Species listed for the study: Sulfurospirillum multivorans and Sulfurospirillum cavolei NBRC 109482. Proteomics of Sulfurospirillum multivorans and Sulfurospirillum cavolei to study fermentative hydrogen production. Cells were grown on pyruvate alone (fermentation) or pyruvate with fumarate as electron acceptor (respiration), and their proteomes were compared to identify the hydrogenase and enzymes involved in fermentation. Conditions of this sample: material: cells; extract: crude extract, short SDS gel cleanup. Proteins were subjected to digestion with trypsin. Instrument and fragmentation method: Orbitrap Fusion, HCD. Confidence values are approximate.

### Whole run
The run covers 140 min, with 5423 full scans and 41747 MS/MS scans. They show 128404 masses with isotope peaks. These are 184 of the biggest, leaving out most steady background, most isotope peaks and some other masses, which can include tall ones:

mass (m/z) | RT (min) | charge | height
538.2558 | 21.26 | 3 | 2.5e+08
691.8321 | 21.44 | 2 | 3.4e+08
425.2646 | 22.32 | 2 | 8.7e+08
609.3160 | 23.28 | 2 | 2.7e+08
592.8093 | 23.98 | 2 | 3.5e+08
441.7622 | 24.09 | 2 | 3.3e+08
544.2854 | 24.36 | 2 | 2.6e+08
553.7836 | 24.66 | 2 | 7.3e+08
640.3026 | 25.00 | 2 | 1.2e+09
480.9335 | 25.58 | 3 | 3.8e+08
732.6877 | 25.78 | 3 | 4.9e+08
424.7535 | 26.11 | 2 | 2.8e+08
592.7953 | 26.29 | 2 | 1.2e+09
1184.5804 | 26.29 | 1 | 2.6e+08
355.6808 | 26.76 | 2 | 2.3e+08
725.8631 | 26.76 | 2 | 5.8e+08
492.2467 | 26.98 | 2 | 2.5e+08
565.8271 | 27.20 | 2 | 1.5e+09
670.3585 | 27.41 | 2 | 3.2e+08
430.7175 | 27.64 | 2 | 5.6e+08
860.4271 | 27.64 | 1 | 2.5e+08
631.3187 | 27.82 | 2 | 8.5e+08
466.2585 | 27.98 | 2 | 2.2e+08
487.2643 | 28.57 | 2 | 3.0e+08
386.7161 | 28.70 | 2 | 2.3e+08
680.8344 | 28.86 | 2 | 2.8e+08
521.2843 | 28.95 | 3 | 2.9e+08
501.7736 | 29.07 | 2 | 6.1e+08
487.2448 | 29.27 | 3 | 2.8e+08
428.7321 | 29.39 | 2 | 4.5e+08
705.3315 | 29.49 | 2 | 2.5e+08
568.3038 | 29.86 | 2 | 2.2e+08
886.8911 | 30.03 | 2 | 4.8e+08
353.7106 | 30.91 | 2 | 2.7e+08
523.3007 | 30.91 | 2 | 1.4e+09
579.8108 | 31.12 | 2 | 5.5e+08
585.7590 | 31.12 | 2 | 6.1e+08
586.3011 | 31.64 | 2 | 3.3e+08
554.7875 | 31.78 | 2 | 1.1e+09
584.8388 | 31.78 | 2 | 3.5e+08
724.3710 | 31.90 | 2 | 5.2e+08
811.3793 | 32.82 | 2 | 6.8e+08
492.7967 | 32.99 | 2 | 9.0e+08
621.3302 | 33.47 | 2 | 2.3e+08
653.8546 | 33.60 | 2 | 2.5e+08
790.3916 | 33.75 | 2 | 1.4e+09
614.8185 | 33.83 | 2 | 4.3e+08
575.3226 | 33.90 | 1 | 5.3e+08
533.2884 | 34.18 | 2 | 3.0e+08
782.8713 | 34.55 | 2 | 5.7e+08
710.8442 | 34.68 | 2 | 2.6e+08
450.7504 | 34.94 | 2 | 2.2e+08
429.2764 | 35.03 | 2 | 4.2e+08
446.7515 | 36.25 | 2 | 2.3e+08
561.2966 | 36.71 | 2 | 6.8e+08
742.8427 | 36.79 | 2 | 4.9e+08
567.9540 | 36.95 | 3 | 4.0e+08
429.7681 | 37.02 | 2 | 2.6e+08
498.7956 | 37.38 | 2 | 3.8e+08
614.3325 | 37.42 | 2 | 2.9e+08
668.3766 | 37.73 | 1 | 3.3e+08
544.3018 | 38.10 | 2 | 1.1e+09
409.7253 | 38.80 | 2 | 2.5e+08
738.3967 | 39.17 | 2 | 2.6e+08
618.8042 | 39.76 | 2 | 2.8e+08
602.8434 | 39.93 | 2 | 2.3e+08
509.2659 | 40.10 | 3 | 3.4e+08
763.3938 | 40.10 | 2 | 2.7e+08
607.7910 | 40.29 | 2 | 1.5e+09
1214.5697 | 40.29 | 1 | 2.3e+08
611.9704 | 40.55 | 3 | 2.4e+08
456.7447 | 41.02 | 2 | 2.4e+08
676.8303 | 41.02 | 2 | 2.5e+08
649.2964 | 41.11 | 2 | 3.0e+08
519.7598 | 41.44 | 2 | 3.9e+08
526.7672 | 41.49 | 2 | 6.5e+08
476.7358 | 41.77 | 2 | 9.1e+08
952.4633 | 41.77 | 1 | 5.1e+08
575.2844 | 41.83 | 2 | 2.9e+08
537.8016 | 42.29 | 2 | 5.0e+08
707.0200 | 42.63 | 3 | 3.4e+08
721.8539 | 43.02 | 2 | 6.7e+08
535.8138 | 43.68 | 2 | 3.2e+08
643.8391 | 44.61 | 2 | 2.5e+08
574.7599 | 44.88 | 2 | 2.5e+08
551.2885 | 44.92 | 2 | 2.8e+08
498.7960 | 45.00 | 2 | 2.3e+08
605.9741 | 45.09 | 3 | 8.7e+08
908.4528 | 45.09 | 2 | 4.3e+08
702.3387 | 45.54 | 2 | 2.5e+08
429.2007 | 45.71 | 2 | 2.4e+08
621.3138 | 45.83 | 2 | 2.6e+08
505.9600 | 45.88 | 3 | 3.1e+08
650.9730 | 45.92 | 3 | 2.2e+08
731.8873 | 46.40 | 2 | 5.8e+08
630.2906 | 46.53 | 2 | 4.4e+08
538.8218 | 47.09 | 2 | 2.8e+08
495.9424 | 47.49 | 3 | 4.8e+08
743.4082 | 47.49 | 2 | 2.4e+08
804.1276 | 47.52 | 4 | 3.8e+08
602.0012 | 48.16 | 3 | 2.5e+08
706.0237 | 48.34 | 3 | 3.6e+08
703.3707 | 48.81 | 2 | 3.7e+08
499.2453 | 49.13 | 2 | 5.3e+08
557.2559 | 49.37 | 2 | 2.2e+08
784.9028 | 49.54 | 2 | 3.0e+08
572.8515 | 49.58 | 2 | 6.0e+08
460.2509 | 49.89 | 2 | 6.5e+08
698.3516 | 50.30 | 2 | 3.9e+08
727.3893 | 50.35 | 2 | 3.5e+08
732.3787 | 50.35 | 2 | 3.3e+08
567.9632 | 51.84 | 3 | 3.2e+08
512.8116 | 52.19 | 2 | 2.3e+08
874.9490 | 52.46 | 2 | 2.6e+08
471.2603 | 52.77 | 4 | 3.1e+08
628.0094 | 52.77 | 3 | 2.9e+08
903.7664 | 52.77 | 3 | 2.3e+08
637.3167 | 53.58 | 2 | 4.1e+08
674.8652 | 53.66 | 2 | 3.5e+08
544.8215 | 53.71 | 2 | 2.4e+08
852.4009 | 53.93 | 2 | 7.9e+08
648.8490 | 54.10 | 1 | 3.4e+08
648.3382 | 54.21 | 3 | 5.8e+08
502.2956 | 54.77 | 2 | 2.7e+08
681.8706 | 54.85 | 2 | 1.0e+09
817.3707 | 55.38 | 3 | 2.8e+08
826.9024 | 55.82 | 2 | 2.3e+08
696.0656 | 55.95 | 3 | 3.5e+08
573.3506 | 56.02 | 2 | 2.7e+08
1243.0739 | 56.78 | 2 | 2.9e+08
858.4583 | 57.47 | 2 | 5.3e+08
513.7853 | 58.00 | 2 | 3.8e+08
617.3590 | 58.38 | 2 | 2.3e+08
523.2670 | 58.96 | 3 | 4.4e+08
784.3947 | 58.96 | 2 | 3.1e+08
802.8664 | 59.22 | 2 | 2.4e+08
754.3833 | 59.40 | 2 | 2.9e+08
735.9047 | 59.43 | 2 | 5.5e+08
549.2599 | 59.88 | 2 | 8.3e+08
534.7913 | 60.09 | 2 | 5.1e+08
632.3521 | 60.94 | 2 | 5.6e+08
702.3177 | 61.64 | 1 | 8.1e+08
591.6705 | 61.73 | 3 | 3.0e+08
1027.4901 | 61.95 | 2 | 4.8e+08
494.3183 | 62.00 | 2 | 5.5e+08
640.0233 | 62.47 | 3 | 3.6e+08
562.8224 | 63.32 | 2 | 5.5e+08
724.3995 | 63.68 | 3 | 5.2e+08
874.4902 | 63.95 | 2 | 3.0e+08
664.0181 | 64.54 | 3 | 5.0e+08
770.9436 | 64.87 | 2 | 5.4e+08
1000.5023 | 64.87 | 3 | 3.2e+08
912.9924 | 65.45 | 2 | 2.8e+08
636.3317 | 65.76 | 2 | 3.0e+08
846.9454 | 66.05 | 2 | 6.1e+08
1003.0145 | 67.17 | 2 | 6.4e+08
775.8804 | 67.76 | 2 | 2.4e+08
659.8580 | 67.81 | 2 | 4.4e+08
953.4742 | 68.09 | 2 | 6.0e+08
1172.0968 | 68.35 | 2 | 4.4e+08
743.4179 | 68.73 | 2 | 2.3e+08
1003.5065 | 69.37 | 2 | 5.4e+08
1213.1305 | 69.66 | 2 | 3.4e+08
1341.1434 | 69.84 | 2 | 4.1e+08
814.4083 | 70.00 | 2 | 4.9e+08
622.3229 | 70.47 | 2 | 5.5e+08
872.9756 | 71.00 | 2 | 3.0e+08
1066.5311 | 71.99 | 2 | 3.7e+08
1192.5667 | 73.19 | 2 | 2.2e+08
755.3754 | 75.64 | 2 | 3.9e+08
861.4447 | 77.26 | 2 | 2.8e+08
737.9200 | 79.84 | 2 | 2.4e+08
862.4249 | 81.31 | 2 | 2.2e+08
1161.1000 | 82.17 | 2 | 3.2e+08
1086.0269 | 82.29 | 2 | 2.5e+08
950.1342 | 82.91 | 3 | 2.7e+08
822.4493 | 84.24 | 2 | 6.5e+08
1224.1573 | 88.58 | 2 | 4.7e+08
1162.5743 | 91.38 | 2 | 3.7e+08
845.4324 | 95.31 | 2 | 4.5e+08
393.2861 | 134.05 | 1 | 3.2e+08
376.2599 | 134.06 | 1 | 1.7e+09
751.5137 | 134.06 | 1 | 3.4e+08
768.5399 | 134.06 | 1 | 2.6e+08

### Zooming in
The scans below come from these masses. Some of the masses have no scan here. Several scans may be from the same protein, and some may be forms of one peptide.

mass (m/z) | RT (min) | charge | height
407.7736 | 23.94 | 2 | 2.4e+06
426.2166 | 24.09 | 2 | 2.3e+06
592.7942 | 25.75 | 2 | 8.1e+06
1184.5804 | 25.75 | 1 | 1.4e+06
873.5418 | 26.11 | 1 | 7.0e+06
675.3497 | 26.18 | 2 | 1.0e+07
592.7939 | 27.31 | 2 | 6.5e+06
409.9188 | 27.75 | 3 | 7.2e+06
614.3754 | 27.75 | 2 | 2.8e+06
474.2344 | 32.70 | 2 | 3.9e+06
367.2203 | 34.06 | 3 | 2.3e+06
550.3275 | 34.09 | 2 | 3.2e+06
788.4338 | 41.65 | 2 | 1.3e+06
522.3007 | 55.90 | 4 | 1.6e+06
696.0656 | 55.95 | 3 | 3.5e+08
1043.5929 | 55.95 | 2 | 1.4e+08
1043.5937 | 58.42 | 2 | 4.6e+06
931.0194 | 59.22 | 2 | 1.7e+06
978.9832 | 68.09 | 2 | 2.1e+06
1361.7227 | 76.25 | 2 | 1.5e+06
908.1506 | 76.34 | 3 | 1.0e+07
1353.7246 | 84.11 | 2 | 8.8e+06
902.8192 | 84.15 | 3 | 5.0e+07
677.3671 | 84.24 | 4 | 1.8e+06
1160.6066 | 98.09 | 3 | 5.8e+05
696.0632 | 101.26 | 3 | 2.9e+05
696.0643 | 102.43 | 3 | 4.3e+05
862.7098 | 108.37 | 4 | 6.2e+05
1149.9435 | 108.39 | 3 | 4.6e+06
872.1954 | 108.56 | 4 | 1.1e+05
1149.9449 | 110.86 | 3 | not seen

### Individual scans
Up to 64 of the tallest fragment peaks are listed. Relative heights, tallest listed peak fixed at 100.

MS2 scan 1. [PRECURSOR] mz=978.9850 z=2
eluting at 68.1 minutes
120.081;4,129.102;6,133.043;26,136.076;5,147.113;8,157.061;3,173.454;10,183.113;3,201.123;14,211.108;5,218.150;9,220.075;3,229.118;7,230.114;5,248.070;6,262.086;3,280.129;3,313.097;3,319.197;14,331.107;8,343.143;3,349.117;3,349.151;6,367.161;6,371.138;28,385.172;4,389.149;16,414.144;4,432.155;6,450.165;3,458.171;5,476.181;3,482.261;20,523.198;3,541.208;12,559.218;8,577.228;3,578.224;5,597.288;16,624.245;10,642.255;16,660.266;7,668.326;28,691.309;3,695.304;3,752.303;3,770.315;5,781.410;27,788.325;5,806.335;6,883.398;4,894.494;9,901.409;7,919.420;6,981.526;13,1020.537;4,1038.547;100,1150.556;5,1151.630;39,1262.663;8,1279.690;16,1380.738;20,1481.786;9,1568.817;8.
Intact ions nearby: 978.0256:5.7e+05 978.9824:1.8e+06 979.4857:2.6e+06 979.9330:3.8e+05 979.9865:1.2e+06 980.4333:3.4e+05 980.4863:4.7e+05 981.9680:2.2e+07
Top candidate: EVC[Carbamidomethyl]STTQIGSIIADYTAK (99%)
Source protein: 3-isopropylmalate dehydrogenase (leuB, A0AA86AN23)
Ions assigned: y1-H2O = 129.102, Imm-C(cam) = 133.043, Imm-Y = 136.076, y1 = 147.113, a2 = 201.123, b2-H2O = 211.108, y2 = 218.150, int C[Carbamidomethyl]S-CO = 220.075, b2 = 229.118, int TQ = 230.114, int C[Carbamidomethyl]S = 248.070, y3 = 319.197, int C[Carbamidomethyl]ST-H2O = 331.107, int C[Carbamidomethyl]ST = 349.117, b3-H2O = 371.138, b3 = 389.149, int C[Carbamidomethyl]STT = 450.165, b4-H2O = 458.171, b4 = 476.181, y4 = 482.261, b5-H2O = 559.218, b5 = 577.228, y5 = 597.288, b6-H2O = 660.266, y6 = 668.326, y7 = 781.410, b7-H2O = 788.325, b7 = 806.335, y8 = 894.494, b8-H2O = 901.409, b8 = 919.420, y9 = 981.526, y10-H2O = 1020.537, y10 = 1038.547, y11 = 1151.630, y12-NH3 = 1262.663, y12 = 1279.690, y13 = 1380.738, y14 = 1481.786, y15 = 1568.817

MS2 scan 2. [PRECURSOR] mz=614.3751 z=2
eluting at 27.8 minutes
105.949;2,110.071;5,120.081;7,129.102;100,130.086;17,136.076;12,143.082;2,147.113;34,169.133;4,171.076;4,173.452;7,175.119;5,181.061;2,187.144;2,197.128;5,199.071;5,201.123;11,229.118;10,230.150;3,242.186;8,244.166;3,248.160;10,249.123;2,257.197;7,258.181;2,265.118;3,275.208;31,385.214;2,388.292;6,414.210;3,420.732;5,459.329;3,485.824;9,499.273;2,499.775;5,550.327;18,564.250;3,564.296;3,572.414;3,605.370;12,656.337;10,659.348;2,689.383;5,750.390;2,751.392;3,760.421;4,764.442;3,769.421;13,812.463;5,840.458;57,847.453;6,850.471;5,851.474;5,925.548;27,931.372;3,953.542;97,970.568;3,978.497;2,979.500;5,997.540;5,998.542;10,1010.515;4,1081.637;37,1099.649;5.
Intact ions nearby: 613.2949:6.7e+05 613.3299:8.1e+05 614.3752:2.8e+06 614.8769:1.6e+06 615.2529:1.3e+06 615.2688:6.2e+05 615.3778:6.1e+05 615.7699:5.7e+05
Top candidate: AADRIELAIKK (99%)
Source protein: 3-isopropylmalate dehydrogenase (leuB, A0AA86AN23)
Ions assigned: y1-H2O = 129.102, y1-NH3 = 130.086, b2 = 143.082, y1 = 147.113, int IK = 242.186, y2-H2O = 257.197, y2-NH3 = 258.181, y2 = 275.208, b7++ = 385.214, y3 = 388.292, b4 = 414.210, b8++ = 420.732, y4 = 459.329, y8++ = 485.824, y5 = 572.414, parent-H2O++ = 605.370, b6 = 656.337, b7 = 769.421, a8 = 812.463, b8 = 840.458, a9 = 925.548, b9 = 953.542, b10 = 1081.637

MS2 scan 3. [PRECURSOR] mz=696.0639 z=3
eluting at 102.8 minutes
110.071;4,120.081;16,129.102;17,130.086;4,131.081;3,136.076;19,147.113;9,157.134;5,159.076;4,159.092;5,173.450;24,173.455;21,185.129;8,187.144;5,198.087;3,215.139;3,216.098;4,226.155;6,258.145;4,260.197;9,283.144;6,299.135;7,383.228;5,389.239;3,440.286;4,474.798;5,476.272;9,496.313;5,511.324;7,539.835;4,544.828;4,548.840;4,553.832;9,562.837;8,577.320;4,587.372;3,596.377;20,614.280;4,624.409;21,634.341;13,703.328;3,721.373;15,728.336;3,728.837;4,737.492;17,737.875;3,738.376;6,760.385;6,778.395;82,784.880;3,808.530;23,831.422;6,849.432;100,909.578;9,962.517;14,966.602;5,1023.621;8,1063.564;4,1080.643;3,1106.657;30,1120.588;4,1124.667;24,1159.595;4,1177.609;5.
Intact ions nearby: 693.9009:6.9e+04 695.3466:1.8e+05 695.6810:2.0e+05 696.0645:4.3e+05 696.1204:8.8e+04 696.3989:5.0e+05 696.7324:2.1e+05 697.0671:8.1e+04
Top candidate: KPTIAILATGGTIAGSGTSELK (99%)
Source protein: L-asparagine amidohydrolase (ansA, A0AA86AQI4)
Ions assigned: y1-H2O = 129.102, y1-NH3 = 130.086, int TG-CO = 131.081, y1 = 147.113, int IA-CO = 157.134, int TG = 159.076, int IA = 185.129, int TI-CO = 187.144, int TGG-H2O = 198.087, int TI = 215.139, int TGG = 216.098, b2 = 226.155, y2 = 260.197, int PTIA = 383.228, y3 = 389.239, b4 = 440.286, b10-H2O++ = 474.798, y4 = 476.272, int PTIAI = 496.313, b5 = 511.324, b12-H2O++ = 553.832, b12++ = 562.837, y5 = 577.320, b6 = 624.409, y6 = 634.341, y7 = 721.373, b7 = 737.492, y8-H2O = 760.385, y8 = 778.395, b8 = 808.530, y9-H2O = 831.422, y9 = 849.432, b9 = 909.578, y10 = 962.517, b10 = 966.602, b11 = 1023.621, y11 = 1063.564, b12-H2O = 1106.657, y12 = 1120.588, b12 = 1124.667, y13-H2O = 1159.595, y13 = 1177.609

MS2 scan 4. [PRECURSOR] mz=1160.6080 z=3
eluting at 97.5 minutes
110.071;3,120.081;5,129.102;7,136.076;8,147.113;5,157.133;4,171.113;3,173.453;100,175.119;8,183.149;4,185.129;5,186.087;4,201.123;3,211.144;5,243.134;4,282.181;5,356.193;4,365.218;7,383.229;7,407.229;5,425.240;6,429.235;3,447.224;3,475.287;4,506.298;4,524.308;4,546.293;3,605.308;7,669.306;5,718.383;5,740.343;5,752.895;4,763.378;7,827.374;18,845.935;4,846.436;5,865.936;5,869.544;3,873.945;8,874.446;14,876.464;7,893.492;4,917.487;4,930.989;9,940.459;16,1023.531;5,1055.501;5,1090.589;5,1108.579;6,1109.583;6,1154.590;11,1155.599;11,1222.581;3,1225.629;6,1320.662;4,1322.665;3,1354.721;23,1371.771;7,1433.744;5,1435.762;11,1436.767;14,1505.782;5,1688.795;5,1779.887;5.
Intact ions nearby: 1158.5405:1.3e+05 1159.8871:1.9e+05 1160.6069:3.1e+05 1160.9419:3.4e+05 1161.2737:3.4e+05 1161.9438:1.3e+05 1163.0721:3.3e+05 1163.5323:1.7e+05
Top candidate: VGLFEPIHGSAPDIAGQGIANPLATILSASM[Oxidation]M[Oxidation]LR (90%)
Source protein: 3-isopropylmalate dehydrogenase (leuB, A0AA86AN23)
Ions assigned: Imm-H = 110.071, Imm-F = 120.081, a2 = 129.102, y1 = 175.119, int PLA = 282.181, int GQGI = 356.193, int PLAT = 383.229, int GLFE = 447.224, b5 = 546.293, y5-CH4SO = 605.308, y5 = 669.306, y13++ = 718.383, y6 = 740.343, b15++ = 752.895, y7-CH4SO = 763.378, y7 = 827.374, b18++ = 873.945, b18++ 13C = 874.446, y8-CH4SO = 876.464, b8 = 893.492, y8 = 940.459, y10-CH4SO = 1090.589, b11 = 1108.579, b11 13C = 1109.583, y10 = 1154.590, y10 13C = 1155.599, y11 = 1225.629, b13 = 1320.662, y13-CH4SO = 1371.771, b14 = 1433.744, y13 = 1435.762, y13 13C = 1436.767

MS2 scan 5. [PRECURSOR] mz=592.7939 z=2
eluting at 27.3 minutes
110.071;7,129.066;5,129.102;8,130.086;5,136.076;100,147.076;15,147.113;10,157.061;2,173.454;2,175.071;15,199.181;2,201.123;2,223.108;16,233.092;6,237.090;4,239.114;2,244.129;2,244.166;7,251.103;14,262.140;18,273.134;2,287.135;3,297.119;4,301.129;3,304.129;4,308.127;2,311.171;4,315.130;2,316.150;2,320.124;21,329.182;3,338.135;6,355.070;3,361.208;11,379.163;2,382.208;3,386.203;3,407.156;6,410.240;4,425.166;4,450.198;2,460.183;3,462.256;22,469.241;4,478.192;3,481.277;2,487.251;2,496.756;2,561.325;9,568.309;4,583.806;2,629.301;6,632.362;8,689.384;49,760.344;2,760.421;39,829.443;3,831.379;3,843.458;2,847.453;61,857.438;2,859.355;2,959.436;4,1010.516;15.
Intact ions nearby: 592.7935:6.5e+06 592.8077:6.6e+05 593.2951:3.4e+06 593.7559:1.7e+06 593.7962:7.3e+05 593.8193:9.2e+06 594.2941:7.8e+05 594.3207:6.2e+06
Top candidate: SSYSAGAVTVDK (99%)
Source protein: L-asparagine amidohydrolase (ansA, A0AA86AQI4)
Ions assigned: int AG = 129.066, y1-H2O = 129.102, y1-NH3 = 130.086, Imm-Y = 136.076, a2 = 147.076, y1 = 147.113, b2-H2O = 157.061, b2 = 175.071, int VT = 201.123, int SY-CO = 223.108, int SY-H2O = 233.092, y2-H2O = 244.129, int SY = 251.103, y2 = 262.140, int SAGA = 287.135, int TVD = 316.150, b3-H2O = 320.124, int GAVT = 329.182, b3 = 338.135, y3 = 361.208, int YSAG = 379.163, b4-H2O = 407.156, b4 = 425.166, y4 = 462.256, b5-H2O = 478.192, y10-H2O++ = 496.756, y5 = 561.325, y6 = 632.362, y7 = 689.384, y8 = 760.421, y9-H2O = 829.443, y9 = 847.453, y10 = 1010.516

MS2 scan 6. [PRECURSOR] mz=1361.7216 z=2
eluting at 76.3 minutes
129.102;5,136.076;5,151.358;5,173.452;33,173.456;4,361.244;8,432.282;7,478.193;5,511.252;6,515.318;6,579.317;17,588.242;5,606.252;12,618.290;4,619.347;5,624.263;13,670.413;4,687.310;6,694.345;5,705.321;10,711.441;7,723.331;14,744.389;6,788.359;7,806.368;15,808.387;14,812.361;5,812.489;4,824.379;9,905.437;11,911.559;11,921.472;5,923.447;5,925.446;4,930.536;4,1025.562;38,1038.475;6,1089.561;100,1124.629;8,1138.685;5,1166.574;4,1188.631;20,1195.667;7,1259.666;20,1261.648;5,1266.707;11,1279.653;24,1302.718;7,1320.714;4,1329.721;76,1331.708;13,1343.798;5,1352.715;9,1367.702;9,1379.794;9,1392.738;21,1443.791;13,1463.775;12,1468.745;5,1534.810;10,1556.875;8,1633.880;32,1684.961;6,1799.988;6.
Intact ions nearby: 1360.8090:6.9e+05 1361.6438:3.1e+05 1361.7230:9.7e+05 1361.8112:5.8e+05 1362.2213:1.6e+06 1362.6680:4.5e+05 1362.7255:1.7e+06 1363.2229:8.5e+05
Top candidate: SSYSAGAVTVDKLLAAVPAINDM[Oxidation]ATIK (99%)
Source protein: L-asparagine amidohydrolase (ansA, A0AA86AQI4)
Ions assigned: y1-H2O = 129.102, Imm-Y = 136.076, y3 = 361.244, y4 = 432.282, b5-H2O = 478.193, int PAIND = 511.252, y5-CH4SO = 515.318, y5 = 579.317, b7-H2O = 606.252, b7 = 624.263, y6 = 694.345, b8-H2O = 705.321, b8 = 723.331, y7-CH4SO = 744.389, b9-H2O = 806.368, y7 = 808.387, b9 = 824.379, b10-H2O = 905.437, y8 = 921.472, b10 = 923.447, y10-CH4SO = 1025.562, b11 = 1038.475, y10 = 1089.561, y11-CH4SO = 1124.629, b12 = 1166.574, y11 = 1188.631, y12-CH4SO = 1195.667, y12 = 1259.666, b13-H2O = 1261.648, y13-CH4SO = 1266.707, b13 = 1279.653, parent-CH4SO++ = 1329.721, parent-H2O++ = 1352.715, y14-CH4SO = 1379.794, b14 = 1392.738, y14 = 1443.791, b15 = 1463.775, b16 = 1534.810, y15 = 1556.875, b17 = 1633.880, y16 = 1684.961, y17 = 1799.988

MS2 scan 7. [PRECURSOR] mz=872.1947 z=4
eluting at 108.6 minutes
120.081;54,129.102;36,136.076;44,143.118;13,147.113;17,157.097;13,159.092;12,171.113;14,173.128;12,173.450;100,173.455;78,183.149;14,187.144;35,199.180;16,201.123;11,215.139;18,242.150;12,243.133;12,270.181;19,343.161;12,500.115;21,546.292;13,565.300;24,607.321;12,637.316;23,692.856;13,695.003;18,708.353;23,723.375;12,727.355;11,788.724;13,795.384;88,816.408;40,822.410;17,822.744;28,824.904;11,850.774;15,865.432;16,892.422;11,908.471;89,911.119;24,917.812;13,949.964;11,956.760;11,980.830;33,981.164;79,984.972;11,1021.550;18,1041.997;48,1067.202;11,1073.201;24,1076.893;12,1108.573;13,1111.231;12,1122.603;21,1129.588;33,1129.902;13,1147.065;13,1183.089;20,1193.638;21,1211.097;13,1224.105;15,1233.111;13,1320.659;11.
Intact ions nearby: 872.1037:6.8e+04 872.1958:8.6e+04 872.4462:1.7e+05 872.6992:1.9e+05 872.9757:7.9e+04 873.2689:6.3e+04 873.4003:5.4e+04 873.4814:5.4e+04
Top candidate: VGLFEPIHGSAPDIAGQGIANPLATILSASMMLR plus a calcium ion in place of two protons (+37.947 Da), site not determined (40%)
Source protein: 3-isopropylmalate dehydrogenase (leuB, A0AA86AN23), if the peptide is right
Ions assigned: Imm-F = 120.081, a2 = 129.102, b2 = 157.097, int IAG = 242.150, b3 = 270.181, b5 = 546.292, y5 = 637.316, y6 = 708.353, y7 = 795.384, y8 = 908.471, y29+++ = 980.830, y29+++ 13C = 981.164, b20++ = 984.972, y9 = 1021.550, b21++ = 1041.997, b11 = 1108.573, y10 = 1122.603, b23++ = 1147.065, y11 = 1193.638, b25-H2O++ = 1224.105, b25++ = 1233.111

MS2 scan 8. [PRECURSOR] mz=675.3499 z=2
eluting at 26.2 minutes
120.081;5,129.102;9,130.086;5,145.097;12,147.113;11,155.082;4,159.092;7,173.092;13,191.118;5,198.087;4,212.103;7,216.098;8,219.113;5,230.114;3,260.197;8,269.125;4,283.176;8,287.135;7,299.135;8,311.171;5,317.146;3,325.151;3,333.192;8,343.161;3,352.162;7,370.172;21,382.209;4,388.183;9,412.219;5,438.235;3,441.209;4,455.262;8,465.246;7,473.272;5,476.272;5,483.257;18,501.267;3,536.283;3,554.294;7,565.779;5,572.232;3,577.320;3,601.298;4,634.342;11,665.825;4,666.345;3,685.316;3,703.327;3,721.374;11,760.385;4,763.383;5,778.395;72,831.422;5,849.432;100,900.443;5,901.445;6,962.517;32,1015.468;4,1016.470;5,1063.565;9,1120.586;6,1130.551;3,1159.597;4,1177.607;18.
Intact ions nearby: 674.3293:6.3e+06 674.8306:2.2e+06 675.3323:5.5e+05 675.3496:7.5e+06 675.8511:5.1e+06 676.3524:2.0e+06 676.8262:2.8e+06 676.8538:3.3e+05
Relative to scan 3, this peptide measures about 736.48 Da lighter. Recurring here: scan 3's y6, y7, y8, y9, y10, y11, y12 and y13. Shifted by that mass: that scan's b9 to 173.092 (b2 here), b10 to 230.114 (b3 here), b11 to 287.135 (b4 here), b12 to 388.183 (b5 here).
Top candidate: ATGGTIAGSGTSELK (99%)
Source protein: L-asparagine amidohydrolase (ansA, A0AA86AQI4)
Ions assigned: y1-H2O = 129.102, y1-NH3 = 130.086, a2 = 145.097, y1 = 147.113, b2-H2O = 155.082, b2 = 173.092, int TGG-H2O = 198.087, b3-H2O = 212.103, int TGG = 216.098, b3 = 230.114, y2 = 260.197, b4-H2O = 269.125, b4 = 287.135, int TGGT = 317.146, b5-H2O = 370.172, b5 = 388.183, a6 = 473.272, y4 = 476.272, b6-H2O = 483.257, b6 = 501.267, b7-H2O = 554.294, y5 = 577.320, y6 = 634.342, parent-H2O++ = 666.345, y7 = 721.374, y8-H2O = 760.385, y8 = 778.395, y9-H2O = 831.422, y9 = 849.432, y10 = 962.517, y11 = 1063.565, y12 = 1120.586, y13-H2O = 1159.597, y13 = 1177.607

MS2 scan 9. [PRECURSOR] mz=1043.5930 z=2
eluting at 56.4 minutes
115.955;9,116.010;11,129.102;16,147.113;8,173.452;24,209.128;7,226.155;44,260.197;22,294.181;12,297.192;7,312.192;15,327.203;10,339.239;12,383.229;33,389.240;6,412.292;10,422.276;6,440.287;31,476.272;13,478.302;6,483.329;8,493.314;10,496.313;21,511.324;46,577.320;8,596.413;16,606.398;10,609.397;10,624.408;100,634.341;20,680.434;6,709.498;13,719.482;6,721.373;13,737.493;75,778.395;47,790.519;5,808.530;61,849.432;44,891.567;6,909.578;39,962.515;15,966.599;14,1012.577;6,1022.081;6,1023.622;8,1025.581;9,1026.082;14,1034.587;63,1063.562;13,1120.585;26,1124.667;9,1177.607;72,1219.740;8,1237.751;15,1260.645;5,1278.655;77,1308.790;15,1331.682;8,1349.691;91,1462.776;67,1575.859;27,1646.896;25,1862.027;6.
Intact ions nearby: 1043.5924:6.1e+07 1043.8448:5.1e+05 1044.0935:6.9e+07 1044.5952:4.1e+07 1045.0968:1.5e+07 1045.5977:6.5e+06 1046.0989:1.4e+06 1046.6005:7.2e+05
Same neutral mass as scan 3, in a different charge state, but 46 min earlier. Shared peaks include scan 3's y6, y7, y8, y9, y10, y11, y12 and y13.
Top candidate: KPTIAILATGGTIAGSGTSELK (99%)
Source protein: L-asparagine amidohydrolase (ansA, A0AA86AQI4)
Ions assigned: y1-H2O = 129.102, y1 = 147.113, b2-NH3 = 209.128, b2 = 226.155, y2 = 260.197, int PTI-H2O = 294.181, int PTI = 312.192, b3 = 327.203, int PTIA = 383.229, y3 = 389.240, a4 = 412.292, b4-H2O = 422.276, b4 = 440.287, y4 = 476.272, a5 = 483.329, b5-H2O = 493.314, int PTIAI = 496.313, b5 = 511.324, y5 = 577.320, a6 = 596.413, b6-H2O = 606.398, int PTIAIL = 609.397, b6 = 624.408, y6 = 634.341, a7 = 709.498, b7-H2O = 719.482, y7 = 721.373, b7 = 737.493, y8 = 778.395, b8-H2O = 790.519, b8 = 808.530, y9 = 849.432, b9-H2O = 891.567, b9 = 909.578, y10 = 962.515, b10 = 966.599, b11 = 1023.622, parent-H2O++ = 1034.587, y11 = 1063.562, y12 = 1120.585, b12 = 1124.667, y13 = 1177.607, b13-H2O = 1219.740, b13 = 1237.751, y14-H2O = 1260.645, y14 = 1278.655, b14 = 1308.790, y15-H2O = 1331.682, y15 = 1349.691, y16 = 1462.776, y17 = 1575.859, y18 = 1646.896

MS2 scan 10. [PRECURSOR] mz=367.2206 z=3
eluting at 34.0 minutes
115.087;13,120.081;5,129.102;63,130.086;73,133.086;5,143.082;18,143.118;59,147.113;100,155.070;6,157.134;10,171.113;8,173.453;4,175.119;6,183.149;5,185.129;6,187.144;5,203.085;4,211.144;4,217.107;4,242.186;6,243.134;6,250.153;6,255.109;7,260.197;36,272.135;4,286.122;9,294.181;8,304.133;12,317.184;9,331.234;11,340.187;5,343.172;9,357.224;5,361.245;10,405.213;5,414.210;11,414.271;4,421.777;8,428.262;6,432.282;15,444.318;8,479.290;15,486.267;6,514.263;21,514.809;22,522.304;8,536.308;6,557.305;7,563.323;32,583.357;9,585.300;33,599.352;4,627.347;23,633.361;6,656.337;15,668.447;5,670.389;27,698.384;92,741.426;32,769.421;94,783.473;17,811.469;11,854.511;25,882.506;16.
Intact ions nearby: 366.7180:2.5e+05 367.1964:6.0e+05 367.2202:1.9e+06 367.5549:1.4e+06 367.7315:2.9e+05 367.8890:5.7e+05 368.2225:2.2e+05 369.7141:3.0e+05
Compared with scan 2, this peptide measures about 128.10 Da lighter. Shared peaks include scan 2's b2, b4, b6, b7 and y1. Moved by the same mass, divided by the ion's charge: that scan's y3 to 260.197 (y2 here), y4 to 331.234 (y3 here), y5 to 444.318 (y4 here), y8++ to 421.777 (y7++ here).
Top candidate: AADRIELAIK (99%)
Source protein: 3-isopropylmalate dehydrogenase (leuB, A0AA86AN23)
Ions assigned: a2 = 115.087, y1-H2O = 129.102, y1-NH3 = 130.086, b2 = 143.082, y1 = 147.113, y2-H2O = 242.186, y2 = 260.197, y3 = 331.234, int ADR = 343.172, b4 = 414.210, y7++ = 421.777, y4 = 444.318, y8++ = 479.290, int DRIE = 514.263, y9++ = 514.809, b6 = 656.337, a7 = 741.426, b7 = 769.421

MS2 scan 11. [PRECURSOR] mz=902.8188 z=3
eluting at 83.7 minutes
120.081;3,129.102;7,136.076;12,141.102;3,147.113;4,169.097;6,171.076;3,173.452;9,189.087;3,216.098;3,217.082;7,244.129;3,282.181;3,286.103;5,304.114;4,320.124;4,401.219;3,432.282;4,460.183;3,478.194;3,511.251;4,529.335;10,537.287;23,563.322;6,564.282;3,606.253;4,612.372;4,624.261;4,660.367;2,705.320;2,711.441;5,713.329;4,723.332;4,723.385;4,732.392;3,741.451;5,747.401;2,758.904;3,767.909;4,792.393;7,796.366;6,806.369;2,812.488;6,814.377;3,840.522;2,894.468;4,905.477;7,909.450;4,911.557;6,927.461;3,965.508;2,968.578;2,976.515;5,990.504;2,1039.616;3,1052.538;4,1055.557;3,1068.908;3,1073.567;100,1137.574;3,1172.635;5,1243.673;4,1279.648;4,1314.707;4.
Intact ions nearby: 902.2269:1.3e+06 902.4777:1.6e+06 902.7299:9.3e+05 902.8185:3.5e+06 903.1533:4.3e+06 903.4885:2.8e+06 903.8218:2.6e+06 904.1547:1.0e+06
Relative to scan 6, this peptide measures about 15.99 Da lighter. Recurring here: scan 6's b7, b8, b13 and y4. Moved by the same mass: that scan's y5 to 563.322, y7 to 792.393, y8 to 905.477, y10 to 1073.567, y11 to 1172.635.
Top candidate: SSYSAGAVTVDKLLAAVPAINDMATIK (99%)
Source protein: L-asparagine amidohydrolase (ansA, A0AA86AQI4)
Ions assigned: y1-H2O = 129.102, Imm-Y = 136.076, int PA-CO = 141.102, y1 = 147.113, int PA = 169.097, int SAG = 216.098, int DK = 244.129, int PAI = 282.181, b3-H2O = 320.124, y4 = 432.282, b5-H2O = 478.194, int PAIND = 511.251, y10++ = 537.287, y5 = 563.322, b7-H2O = 606.253, b7 = 624.261, b8-H2O = 705.320, b8 = 723.332, b15-H2O++ = 723.385, b15++ = 732.392, b16-H2O++ = 758.904, b16++ = 767.909, y7 = 792.393, b9-H2O = 806.369, y8 = 905.477, y9 = 976.515, y10-H2O = 1055.557, y10 = 1073.567, y11 = 1172.635, y12 = 1243.673, b13 = 1279.648, y13 = 1314.707

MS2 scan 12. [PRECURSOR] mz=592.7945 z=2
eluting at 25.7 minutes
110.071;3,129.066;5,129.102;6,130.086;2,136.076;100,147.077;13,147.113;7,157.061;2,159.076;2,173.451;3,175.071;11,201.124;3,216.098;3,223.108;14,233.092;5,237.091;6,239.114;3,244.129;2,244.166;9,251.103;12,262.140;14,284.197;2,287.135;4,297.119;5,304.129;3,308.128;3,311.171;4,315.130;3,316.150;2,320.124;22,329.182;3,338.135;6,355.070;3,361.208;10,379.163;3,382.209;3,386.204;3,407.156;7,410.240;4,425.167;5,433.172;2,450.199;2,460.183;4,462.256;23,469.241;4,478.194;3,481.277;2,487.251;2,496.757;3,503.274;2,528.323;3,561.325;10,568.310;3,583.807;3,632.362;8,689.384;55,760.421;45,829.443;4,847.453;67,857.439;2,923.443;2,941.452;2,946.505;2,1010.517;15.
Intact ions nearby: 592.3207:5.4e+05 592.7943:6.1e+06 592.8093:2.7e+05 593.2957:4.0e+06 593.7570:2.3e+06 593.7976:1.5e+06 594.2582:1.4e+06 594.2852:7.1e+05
The same precursor as scan 5, but 2 min earlier. Recurring here: scan 5's y3, y4, y5, y6, y7, y8, y9 and y10.
Top candidate: SSYSAGAVTVDK (99%)
Source protein: L-asparagine amidohydrolase (ansA, A0AA86AQI4)
Ions assigned: int AG = 129.066, y1-H2O = 129.102, y1-NH3 = 130.086, Imm-Y = 136.076, a2 = 147.077, y1 = 147.113, b2-H2O = 157.061, int SA = 159.076, b2 = 175.071, int VT = 201.124, int SAG = 216.098, int SY-CO = 223.108, int SY-H2O = 233.092, y2-H2O = 244.129, int SY = 251.103, y2 = 262.140, int SAGA = 287.135, int TVD = 316.150, b3-H2O = 320.124, int GAVT = 329.182, b3 = 338.135, y3 = 361.208, int YSAG = 379.163, b4-H2O = 407.156, b4 = 425.167, y4 = 462.256, b5-H2O = 478.194, y10-H2O++ = 496.757, y5 = 561.325, y6 = 632.362, y7 = 689.384, y8 = 760.421, y9-H2O = 829.443, y9 = 847.453, b10 = 923.443, y10 = 1010.517

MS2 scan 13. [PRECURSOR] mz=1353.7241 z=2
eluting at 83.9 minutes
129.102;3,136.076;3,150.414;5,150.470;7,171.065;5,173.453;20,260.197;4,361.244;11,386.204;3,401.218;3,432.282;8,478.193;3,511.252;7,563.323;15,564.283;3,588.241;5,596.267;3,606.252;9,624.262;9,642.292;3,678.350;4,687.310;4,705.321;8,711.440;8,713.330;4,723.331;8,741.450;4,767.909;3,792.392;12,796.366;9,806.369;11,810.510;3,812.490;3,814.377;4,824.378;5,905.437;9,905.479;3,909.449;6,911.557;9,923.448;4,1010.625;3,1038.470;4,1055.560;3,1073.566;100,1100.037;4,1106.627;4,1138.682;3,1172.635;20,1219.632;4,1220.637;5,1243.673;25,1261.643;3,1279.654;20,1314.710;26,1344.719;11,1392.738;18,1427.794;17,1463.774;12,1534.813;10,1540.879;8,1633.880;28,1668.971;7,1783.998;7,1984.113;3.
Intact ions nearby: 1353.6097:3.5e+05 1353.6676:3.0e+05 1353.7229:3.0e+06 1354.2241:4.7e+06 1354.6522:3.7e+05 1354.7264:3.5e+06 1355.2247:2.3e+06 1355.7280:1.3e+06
Same neutral mass as scan 11, at another charge and at about the same time. Shared peaks include scan 11's y4, y5, y7, y8, y10, y11, y12 and y13.
Top candidate: SSYSAGAVTVDKLLAAVPAINDMATIK (99%)
Source protein: L-asparagine amidohydrolase (ansA, A0AA86AQI4)
Ions assigned: y1-H2O = 129.102, Imm-Y = 136.076, y2 = 260.197, y3 = 361.244, y4 = 432.282, b5-H2O = 478.193, int PAIND = 511.252, y5 = 563.323, a7 = 596.267, b7-H2O = 606.252, b7 = 624.262, int PAINDM = 642.292, y6 = 678.350, b8-H2O = 705.321, b8 = 723.331, b16++ = 767.909, y7 = 792.392, b9-H2O = 806.369, b9 = 824.378, b10-H2O = 905.437, y8 = 905.479, b10 = 923.448, b11 = 1038.470, y10-H2O = 1055.560, y10 = 1073.566, y11 = 1172.635, y12 = 1243.673, b13-H2O = 1261.643, b13 = 1279.654, y13 = 1314.710, parent-H2O++ = 1344.719, b14 = 1392.738, y14 = 1427.794, b15 = 1463.774, b16 = 1534.813, y15 = 1540.879, b17 = 1633.880, y16 = 1668.971, y17 = 1783.998, y19 = 1984.113

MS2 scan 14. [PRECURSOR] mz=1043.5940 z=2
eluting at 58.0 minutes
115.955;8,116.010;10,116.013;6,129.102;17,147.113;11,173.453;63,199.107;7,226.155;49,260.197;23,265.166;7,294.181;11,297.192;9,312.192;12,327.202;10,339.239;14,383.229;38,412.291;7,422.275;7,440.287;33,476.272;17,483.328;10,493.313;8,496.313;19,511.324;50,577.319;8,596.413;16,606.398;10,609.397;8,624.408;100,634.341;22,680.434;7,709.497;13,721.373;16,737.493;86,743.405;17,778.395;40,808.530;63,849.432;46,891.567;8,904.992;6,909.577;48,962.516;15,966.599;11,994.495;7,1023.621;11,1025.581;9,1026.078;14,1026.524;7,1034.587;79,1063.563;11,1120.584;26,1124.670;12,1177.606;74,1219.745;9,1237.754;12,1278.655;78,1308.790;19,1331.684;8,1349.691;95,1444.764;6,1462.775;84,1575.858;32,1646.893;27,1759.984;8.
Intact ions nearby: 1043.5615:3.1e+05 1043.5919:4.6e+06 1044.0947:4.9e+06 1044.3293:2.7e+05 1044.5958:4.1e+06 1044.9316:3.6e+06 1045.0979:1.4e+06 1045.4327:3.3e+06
The same precursor as scan 9, but 2 min later. Recurring here: scan 9's y11, y12, y13, y14, y15, y16, y17 and y18.
Top candidate: KPTIAILATGGTIAGSGTSELK (99%)
Source protein: L-asparagine amidohydrolase (ansA, A0AA86AQI4)
Ions assigned: y1-H2O = 129.102, y1 = 147.113, int PT = 199.107, b2 = 226.155, y2 = 260.197, int PTI-H2O = 294.181, int PTI = 312.192, b3 = 327.202, int PTIA = 383.229, a4 = 412.291, b4-H2O = 422.275, b4 = 440.287, y4 = 476.272, a5 = 483.328, b5-H2O = 493.313, int PTIAI = 496.313, b5 = 511.324, y5 = 577.319, a6 = 596.413, b6-H2O = 606.398, int PTIAIL = 609.397, b6 = 624.408, y6 = 634.341, a7 = 709.497, y7 = 721.373, b7 = 737.493, y8 = 778.395, b8 = 808.530, y9 = 849.432, b9-H2O = 891.567, b20-H2O++ = 904.992, b9 = 909.577, y10 = 962.516, b10 = 966.599, b11 = 1023.621, parent-H2O++ = 1034.587, y11 = 1063.563, y12 = 1120.584, b12 = 1124.670, y13 = 1177.606, b13-H2O = 1219.745, b13 = 1237.754, y14 = 1278.655, b14 = 1308.790, y15-H2O = 1331.684, y15 = 1349.691, y16-H2O = 1444.764, y16 = 1462.775, y17 = 1575.858, y18 = 1646.893, y19 = 1759.984

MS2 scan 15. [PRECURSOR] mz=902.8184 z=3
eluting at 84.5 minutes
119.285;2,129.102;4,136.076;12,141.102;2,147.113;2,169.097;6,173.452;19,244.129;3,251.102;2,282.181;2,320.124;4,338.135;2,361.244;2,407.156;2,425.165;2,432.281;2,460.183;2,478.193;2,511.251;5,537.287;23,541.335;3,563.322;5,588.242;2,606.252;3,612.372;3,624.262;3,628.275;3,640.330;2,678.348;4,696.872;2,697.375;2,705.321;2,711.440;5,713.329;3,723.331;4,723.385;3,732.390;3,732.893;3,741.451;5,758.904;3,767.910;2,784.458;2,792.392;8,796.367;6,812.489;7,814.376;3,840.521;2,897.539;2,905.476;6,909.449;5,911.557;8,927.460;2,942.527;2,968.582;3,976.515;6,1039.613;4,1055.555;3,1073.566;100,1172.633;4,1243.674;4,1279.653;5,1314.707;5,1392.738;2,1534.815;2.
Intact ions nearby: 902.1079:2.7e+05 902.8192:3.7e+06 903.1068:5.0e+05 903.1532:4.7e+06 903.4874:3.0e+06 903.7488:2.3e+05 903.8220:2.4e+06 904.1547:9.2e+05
The same neutral mass as scan 13, in a different charge state. Shared peaks include that scan's y5, y6, y7, y8, y10, y11, y12 and y13.
Top candidate: SSYSAGAVTVDKLLAAVPAINDMATIK (99%)
Source protein: L-asparagine amidohydrolase (ansA, A0AA86AQI4)
Ions assigned: y1-H2O = 129.102, Imm-Y = 136.076, int PA-CO = 141.102, y1 = 147.113, int PA = 169.097, int DK = 244.129, int SY = 251.102, int PAI = 282.181, b3-H2O = 320.124, b3 = 338.135, y3 = 361.244, b4-H2O = 407.156, b4 = 425.165, y4 = 432.281, b5-H2O = 478.193, int PAIND = 511.251, y10++ = 537.287, y5 = 563.322, b7-H2O = 606.252, b7 = 624.262, b13++ = 640.330, y6 = 678.348, b14++ = 696.872, b14++ 13C = 697.375, b8-H2O = 705.321, b8 = 723.331, b15-H2O++ = 723.385, b15++ = 732.390, b15++ 13C = 732.893, b16-H2O++ = 758.904, b16++ = 767.910, y7 = 792.392, y8 = 905.476, y9 = 976.515, y10-H2O = 1055.555, y10 = 1073.566, y11 = 1172.633, y12 = 1243.674, b13 = 1279.653, y13 = 1314.707, b14 = 1392.738, b16 = 1534.815

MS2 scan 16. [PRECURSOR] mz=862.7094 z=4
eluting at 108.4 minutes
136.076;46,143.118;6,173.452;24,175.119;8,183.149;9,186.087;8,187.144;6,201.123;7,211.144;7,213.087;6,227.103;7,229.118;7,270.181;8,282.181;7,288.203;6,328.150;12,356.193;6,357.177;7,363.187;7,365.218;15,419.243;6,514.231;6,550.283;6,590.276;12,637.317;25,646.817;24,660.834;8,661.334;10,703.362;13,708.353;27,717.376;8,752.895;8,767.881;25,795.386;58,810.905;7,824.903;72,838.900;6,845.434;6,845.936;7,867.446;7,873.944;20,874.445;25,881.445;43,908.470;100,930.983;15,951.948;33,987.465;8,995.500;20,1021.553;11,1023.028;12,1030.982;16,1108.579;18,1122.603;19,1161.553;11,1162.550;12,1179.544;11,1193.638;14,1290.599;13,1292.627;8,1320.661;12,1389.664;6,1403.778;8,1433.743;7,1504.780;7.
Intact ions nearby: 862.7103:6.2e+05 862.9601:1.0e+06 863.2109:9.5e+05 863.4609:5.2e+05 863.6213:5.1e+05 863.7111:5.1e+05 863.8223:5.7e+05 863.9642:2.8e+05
Compared with scan 4, the neutral mass is about 31.99 Da lighter. Shared peaks include scan 4's b11, b13, b14, b15++, b18++ and y1. Moved by the same mass: that scan's y5 to 637.317, y6 to 708.353, y7 to 795.386, y8 to 908.470, y10 to 1122.603.
Top candidate: VGLFEPIHGSAPDIAGQGIANPLATILSASMMLR (99%)
Source protein: 3-isopropylmalate dehydrogenase (leuB, A0AA86AN23)
Ions assigned: y1 = 175.119, int PI-CO = 183.149, int GQ = 186.087, int LS = 201.123, int PI = 211.144, int PD = 213.087, int EP = 227.103, int DI = 229.118, b3 = 270.181, int PLA = 282.181, y2 = 288.203, int GQGI = 356.193, int DIAG = 357.177, y3 = 419.243, y4 = 550.283, y5 = 637.317, b13++ = 660.834, b13++ 13C = 661.334, y6 = 708.353, b14++ = 717.376, b15++ = 752.895, y7 = 795.386, b17++ = 845.434, b17++ 13C = 845.936, b18++ = 873.944, b18++ 13C = 874.445, y8 = 908.470, y9 = 1021.553, b21++ = 1023.028, b11 = 1108.579, y10 = 1122.603, y11 = 1193.638, b13 = 1320.661, y13 = 1403.778, b14 = 1433.743, b15 = 1504.780

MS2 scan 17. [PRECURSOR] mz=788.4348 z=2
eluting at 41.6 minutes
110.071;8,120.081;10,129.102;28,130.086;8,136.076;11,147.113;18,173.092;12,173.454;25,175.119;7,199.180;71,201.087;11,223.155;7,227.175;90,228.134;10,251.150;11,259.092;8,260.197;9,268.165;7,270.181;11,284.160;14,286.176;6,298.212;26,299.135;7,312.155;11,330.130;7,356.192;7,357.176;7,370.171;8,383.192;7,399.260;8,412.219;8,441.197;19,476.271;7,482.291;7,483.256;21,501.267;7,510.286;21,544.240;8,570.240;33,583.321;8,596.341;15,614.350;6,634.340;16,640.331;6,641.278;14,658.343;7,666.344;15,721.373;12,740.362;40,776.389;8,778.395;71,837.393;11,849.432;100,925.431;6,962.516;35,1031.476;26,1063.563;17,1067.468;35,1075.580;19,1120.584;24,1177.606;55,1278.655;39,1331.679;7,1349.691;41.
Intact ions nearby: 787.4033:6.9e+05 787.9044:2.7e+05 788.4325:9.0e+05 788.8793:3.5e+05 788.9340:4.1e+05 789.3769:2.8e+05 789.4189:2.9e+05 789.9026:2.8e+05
Against scan 8, the neutral mass is about 226.17 Da heavier. Shared peaks include scan 8's y6, y7, y8, y9, y10, y11, y12 and y13. Moved by the same mass: that scan's b2 to 399.260 (b4 here), b5 to 614.350 (b7 here).
Top candidate: ILATGGTIAGSGTSELK (99%)
Source protein: L-asparagine amidohydrolase (ansA, A0AA86AQI4)
Ions assigned: y1-H2O = 129.102, y1-NH3 = 130.086, y1 = 147.113, int AT = 173.092, a2 = 199.180, b2 = 227.175, y2 = 260.197, int LAT-H2O = 268.165, int LAT = 286.176, b3 = 298.212, b4 = 399.260, y4 = 476.271, b7-H2O = 596.341, b7 = 614.350, y6 = 634.340, y15-H2O++ = 666.344, y7 = 721.373, y8 = 778.395, y9 = 849.432, y10 = 962.516, y11 = 1063.563, y12 = 1120.584, y13 = 1177.606, y14 = 1278.655, y15-H2O = 1331.679, y15 = 1349.691

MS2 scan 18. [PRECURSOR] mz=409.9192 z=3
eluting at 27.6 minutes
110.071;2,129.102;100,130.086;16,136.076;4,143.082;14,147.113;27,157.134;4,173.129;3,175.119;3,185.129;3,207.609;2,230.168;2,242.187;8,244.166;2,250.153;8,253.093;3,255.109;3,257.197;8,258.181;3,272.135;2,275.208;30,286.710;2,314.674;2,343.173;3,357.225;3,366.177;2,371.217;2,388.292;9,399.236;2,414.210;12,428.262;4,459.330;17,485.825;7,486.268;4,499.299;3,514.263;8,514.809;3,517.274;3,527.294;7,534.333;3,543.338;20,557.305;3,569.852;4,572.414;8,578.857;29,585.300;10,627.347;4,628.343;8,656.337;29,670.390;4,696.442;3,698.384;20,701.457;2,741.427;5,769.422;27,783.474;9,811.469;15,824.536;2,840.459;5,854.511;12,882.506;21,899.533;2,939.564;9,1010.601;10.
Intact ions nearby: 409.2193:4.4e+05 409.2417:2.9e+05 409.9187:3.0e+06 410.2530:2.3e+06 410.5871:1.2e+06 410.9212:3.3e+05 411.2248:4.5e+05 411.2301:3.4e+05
The same neutral mass as scan 2, in a different charge state and at about the same time. Shared peaks include scan 2's b7, b8, y1, y2, y3, y4, y5 and y8++.
Top candidate: AADRIELAIKK (99%)
Source protein: 3-isopropylmalate dehydrogenase (leuB, A0AA86AN23)
Ions assigned: y1-H2O = 129.102, y1-NH3 = 130.086, b2 = 143.082, y1 = 147.113, int LA-CO = 157.134, int LA = 185.129, b4++ = 207.609, y4++ = 230.168, int IK = 242.187, y2-H2O = 257.197, y2-NH3 = 258.181, int DR = 272.135, y2 = 275.208, y5++ = 286.710, int ADR = 343.173, y3 = 388.292, int RIE = 399.236, b4 = 414.210, y4 = 459.330, y8++ = 485.825, a5 = 499.299, int DRIE = 514.263, b5 = 527.294, y9-H2O++ = 534.333, y9++ = 543.338, y10-H2O++ = 569.852, y5 = 572.414, y10++ = 578.857, a6 = 628.343, b6 = 656.337, y6 = 701.457, a7 = 741.427, b7 = 769.422, b8 = 840.459

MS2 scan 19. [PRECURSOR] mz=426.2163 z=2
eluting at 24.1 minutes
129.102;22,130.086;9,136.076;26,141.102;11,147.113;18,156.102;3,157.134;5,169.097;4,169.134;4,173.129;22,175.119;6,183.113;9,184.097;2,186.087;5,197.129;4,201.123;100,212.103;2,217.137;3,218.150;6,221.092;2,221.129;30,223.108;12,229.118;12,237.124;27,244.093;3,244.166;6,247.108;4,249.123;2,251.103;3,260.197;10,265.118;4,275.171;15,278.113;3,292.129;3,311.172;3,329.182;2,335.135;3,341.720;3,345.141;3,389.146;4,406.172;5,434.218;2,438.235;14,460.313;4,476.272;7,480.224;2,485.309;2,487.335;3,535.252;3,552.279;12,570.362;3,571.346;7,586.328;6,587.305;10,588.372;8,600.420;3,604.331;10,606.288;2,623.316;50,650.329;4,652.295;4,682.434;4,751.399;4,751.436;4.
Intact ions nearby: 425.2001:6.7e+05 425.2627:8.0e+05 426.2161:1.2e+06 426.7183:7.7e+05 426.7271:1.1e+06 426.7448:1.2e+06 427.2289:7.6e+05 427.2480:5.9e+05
Top candidate: DLANYGAK (99%)
Source protein: 3-isopropylmalate dehydrogenase (leuB, A0AA86AN23)
Ions assigned: y1-H2O = 129.102, y1-NH3 = 130.086, Imm-Y = 136.076, y1 = 147.113, int AN = 186.087, a2 = 201.123, y2 = 218.150, int YG = 221.092, b2 = 229.118, y3 = 275.171, int NY = 278.113, int YGA = 292.129, int NYG = 335.135, int ANYG = 406.172, y4 = 438.235, y5-NH3 = 535.252, y5 = 552.279, y6-NH3 = 606.288, y6 = 623.316

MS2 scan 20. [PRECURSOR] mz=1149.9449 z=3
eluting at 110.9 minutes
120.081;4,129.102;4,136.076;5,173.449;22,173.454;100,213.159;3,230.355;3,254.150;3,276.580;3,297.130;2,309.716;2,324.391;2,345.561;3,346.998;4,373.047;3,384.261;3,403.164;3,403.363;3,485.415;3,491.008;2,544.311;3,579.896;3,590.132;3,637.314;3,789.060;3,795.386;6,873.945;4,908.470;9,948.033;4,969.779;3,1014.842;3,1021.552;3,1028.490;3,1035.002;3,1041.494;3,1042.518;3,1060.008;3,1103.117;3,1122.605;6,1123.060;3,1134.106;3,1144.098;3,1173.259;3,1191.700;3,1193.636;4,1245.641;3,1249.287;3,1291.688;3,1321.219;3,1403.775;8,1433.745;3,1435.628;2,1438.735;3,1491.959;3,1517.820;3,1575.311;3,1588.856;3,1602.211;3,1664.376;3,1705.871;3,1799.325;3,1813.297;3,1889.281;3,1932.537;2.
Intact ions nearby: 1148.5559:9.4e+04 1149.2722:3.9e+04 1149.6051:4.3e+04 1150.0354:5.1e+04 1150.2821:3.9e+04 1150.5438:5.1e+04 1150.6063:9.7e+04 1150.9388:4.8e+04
Same neutral mass as scan 16, in a different charge state, but 2 min later. The peaks in common include that scan's b18++, y5, y7, y8, y9, y10, y11 and y13.
Top candidate: VGLFEPIHGSAPDIAGQGIANPLATILSASMMLR (90%)
Source protein: 3-isopropylmalate dehydrogenase (leuB, A0AA86AN23)
Ions assigned: Imm-F = 120.081, a2 = 129.102, y5 = 637.314, y7 = 795.386, b18++ = 873.945, y8 = 908.470, y9 = 1021.552, y10 = 1122.605, y11 = 1193.636, y13 = 1403.775, b14 = 1433.745, y14 = 1517.820, y15 = 1588.856

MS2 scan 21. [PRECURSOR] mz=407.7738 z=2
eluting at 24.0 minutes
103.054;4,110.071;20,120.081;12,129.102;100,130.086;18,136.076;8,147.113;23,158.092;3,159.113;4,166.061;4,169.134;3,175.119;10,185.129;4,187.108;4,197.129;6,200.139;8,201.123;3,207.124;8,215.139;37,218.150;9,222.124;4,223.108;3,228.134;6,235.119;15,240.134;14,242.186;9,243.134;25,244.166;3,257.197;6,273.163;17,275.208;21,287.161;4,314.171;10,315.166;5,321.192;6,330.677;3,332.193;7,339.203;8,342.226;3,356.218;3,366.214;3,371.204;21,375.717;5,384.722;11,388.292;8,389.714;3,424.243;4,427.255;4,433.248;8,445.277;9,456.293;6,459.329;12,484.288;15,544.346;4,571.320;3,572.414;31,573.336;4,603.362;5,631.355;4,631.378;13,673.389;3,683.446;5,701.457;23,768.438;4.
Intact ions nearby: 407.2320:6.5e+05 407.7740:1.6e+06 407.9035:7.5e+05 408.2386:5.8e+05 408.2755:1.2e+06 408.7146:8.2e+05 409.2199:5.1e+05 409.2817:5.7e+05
Relative to scan 2, this peptide measures about 413.20 Da lighter. Shared peaks include that scan's y1, y2, y3, y4 and y5. Shifted by that mass: scan 2's b6 to 243.134 (b2 here), b7 to 356.218 (b3 here), b8 to 427.255 (b4 here).
Top candidate: IELAIKK (99%)
Source protein: 3-isopropylmalate dehydrogenase (leuB, A0AA86AN23)
Ions assigned: y1-H2O = 129.102, y1-NH3 = 130.086, y1 = 147.113, a2 = 215.139, b2 = 243.134, y2-H2O = 257.197, y2 = 275.208, int ELA = 314.171, y6-H2O++ = 342.226, b3 = 356.218, y3 = 388.292, b4 = 427.255, y4 = 459.329, y5 = 572.414, y6-H2O = 683.446, y6 = 701.457

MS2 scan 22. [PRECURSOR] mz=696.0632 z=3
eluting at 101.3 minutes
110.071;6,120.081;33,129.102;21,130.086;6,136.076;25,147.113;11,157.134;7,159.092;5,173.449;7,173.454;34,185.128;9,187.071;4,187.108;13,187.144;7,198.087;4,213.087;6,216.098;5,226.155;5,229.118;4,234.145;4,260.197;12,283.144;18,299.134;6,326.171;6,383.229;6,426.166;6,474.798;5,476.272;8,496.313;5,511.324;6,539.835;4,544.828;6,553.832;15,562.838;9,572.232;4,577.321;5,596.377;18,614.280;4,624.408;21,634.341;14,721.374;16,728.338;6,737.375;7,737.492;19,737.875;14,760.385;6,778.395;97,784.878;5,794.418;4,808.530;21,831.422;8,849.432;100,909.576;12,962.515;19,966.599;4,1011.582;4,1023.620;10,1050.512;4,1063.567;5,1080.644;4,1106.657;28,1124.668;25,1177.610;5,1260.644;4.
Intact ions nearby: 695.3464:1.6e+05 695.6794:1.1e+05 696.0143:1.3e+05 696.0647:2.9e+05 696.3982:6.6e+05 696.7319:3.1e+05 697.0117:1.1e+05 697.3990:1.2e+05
The same precursor as scan 3, but 2 min earlier. Shared peaks include scan 3's y5, y6, y7, y8, y9, y10, y11 and y13.
Top candidate: KPTIAILATGGTIAGSGTSELK (99%)
Source protein: L-asparagine amidohydrolase (ansA, A0AA86AQI4)
Ions assigned: y1-H2O = 129.102, y1-NH3 = 130.086, y1 = 147.113, int IA-CO = 157.134, int IA = 185.128, int TGG-H2O = 198.087, int TGG = 216.098, b2 = 226.155, y2 = 260.197, int PTIA = 383.229, b10-H2O++ = 474.798, y4 = 476.272, int PTIAI = 496.313, b5 = 511.324, b12-H2O++ = 553.832, b12++ = 562.838, y5 = 577.321, b6 = 624.408, y6 = 634.341, y7 = 721.374, b7 = 737.492, y8-H2O = 760.385, y8 = 778.395, b8 = 808.530, y9-H2O = 831.422, y9 = 849.432, b9 = 909.576, y10 = 962.515, b10 = 966.599, b11 = 1023.620, y11 = 1063.567, b12-H2O = 1106.657, b12 = 1124.668, y13 = 1177.610, y14-H2O = 1260.644

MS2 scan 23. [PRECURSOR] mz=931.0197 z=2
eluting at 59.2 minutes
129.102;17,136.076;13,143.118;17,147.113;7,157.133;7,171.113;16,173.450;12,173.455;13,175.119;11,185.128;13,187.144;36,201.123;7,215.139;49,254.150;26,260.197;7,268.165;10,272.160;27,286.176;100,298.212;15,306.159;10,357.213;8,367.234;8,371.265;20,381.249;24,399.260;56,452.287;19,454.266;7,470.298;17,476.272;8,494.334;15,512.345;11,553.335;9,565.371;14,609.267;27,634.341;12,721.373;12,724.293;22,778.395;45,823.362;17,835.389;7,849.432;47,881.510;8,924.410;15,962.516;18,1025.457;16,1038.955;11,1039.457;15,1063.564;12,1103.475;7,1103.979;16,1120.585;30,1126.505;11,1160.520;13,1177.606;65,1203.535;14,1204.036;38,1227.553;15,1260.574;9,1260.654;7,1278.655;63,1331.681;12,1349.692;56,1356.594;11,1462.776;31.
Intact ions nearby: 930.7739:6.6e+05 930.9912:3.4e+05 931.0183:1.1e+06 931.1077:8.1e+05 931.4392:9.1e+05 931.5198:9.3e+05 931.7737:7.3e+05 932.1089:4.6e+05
Compared with scan 22, this peptide measures about 225.14 Da lighter. Recurring here: that scan's y4, y6, y7, y8, y9, y10, y11 and y13. Moved by the same mass: scan 22's b5 to 286.176 (b3 here), b6 to 399.260 (b4 here), b7 to 512.345 (b5 here).
Top candidate: TIAILATGGTIAGSGTSELK (99%)
Source protein: L-asparagine amidohydrolase (ansA, A0AA86AQI4)
Ions assigned: y1-H2O = 129.102, y1 = 147.113, int IA-CO = 157.133, int IA = 185.128, a2 = 187.144, b2 = 215.139, int GTI-H2O = 254.150, y2 = 260.197, b3-H2O = 268.165, int GTI = 272.160, b3 = 286.176, int IAI = 298.212, a4 = 371.265, b4-H2O = 381.249, b4 = 399.260, y4 = 476.272, b5-H2O = 494.334, b5 = 512.345, b6-H2O = 565.371, y6 = 634.341, y7 = 721.373, y8 = 778.395, y9 = 849.432, b10-H2O = 881.510, y10 = 962.516, y11 = 1063.564, y12 = 1120.585, y13 = 1177.606, y14-H2O = 1260.654, y14 = 1278.655, y15-H2O = 1331.681, y15 = 1349.692, y16 = 1462.776

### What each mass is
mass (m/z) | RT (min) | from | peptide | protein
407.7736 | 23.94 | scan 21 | IELAIKK | leuB
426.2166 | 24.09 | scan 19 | DLANYGAK | leuB
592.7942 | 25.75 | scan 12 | SSYSAGAVTVDK | ansA
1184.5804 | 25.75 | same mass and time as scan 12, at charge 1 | SSYSAGAVTVDK | ansA
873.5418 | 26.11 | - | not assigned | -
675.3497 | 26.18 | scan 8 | ATGGTIAGSGTSELK | ansA
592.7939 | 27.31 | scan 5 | SSYSAGAVTVDK | ansA
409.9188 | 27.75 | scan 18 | AADRIELAIKK | leuB
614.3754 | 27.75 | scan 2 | AADRIELAIKK | leuB
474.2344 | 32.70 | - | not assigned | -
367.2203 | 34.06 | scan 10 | AADRIELAIK | leuB
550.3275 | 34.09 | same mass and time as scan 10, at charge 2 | AADRIELAIK | leuB
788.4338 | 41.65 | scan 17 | ILATGGTIAGSGTSELK | ansA
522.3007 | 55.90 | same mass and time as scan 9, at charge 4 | KPTIAILATGGTIAGSGTSELK | ansA
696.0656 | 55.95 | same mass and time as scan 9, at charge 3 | KPTIAILATGGTIAGSGTSELK | ansA
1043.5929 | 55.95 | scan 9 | KPTIAILATGGTIAGSGTSELK | ansA
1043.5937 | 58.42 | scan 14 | KPTIAILATGGTIAGSGTSELK | ansA
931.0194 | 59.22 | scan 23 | TIAILATGGTIAGSGTSELK | ansA
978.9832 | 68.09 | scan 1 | EVC[Carbamidomethyl]STTQIGSIIADYTAK | leuB
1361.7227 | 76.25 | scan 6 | SSYSAGAVTVDKLLAAVPAINDM[Oxidation]ATIK | ansA
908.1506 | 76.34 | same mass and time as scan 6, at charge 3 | SSYSAGAVTVDKLLAAVPAINDM[Oxidation]ATIK | ansA
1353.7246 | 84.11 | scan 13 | SSYSAGAVTVDKLLAAVPAINDMATIK | ansA
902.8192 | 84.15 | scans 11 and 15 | SSYSAGAVTVDKLLAAVPAINDMATIK | ansA
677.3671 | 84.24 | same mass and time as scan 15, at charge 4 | SSYSAGAVTVDKLLAAVPAINDMATIK | ansA
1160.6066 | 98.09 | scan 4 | VGLFEPIHGSAPDIAGQGIANPLATILSASM[Oxidation]M[Oxidation]LR | leuB
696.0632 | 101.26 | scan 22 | KPTIAILATGGTIAGSGTSELK | ansA
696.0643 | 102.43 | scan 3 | KPTIAILATGGTIAGSGTSELK | ansA
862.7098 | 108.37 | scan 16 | VGLFEPIHGSAPDIAGQGIANPLATILSASMMLR | leuB
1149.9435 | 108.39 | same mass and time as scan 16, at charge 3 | VGLFEPIHGSAPDIAGQGIANPLATILSASMMLR | leuB
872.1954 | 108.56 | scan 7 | VGLFEPIHGSAPDIAGQGIANPLATILSASMMLR + a calcium ion in place of two protons (+37.947 Da) (site open) (only a guess) | leuB, if the peptide is right
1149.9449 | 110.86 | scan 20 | VGLFEPIHGSAPDIAGQGIANPLATILSASMMLR | leuB

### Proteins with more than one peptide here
- Scans 1, 2, 4, 10, 16, 18, 19, 20 and 21: 6 peptides of 3-isopropylmalate dehydrogenase (leuB, A0AA86AN23). These scans cover residues 270-303, 311-321 and 331-356 of its 357 residues. Scan 7 may belong here too.
- Scans 3, 5, 6, 8, 9, 11, 12, 13, 14, 15, 17, 22 and 23: 6 peptides of L-asparagine amidohydrolase (ansA, A0AA86AQI4). These scans cover residues 21-69 of its 348 residues.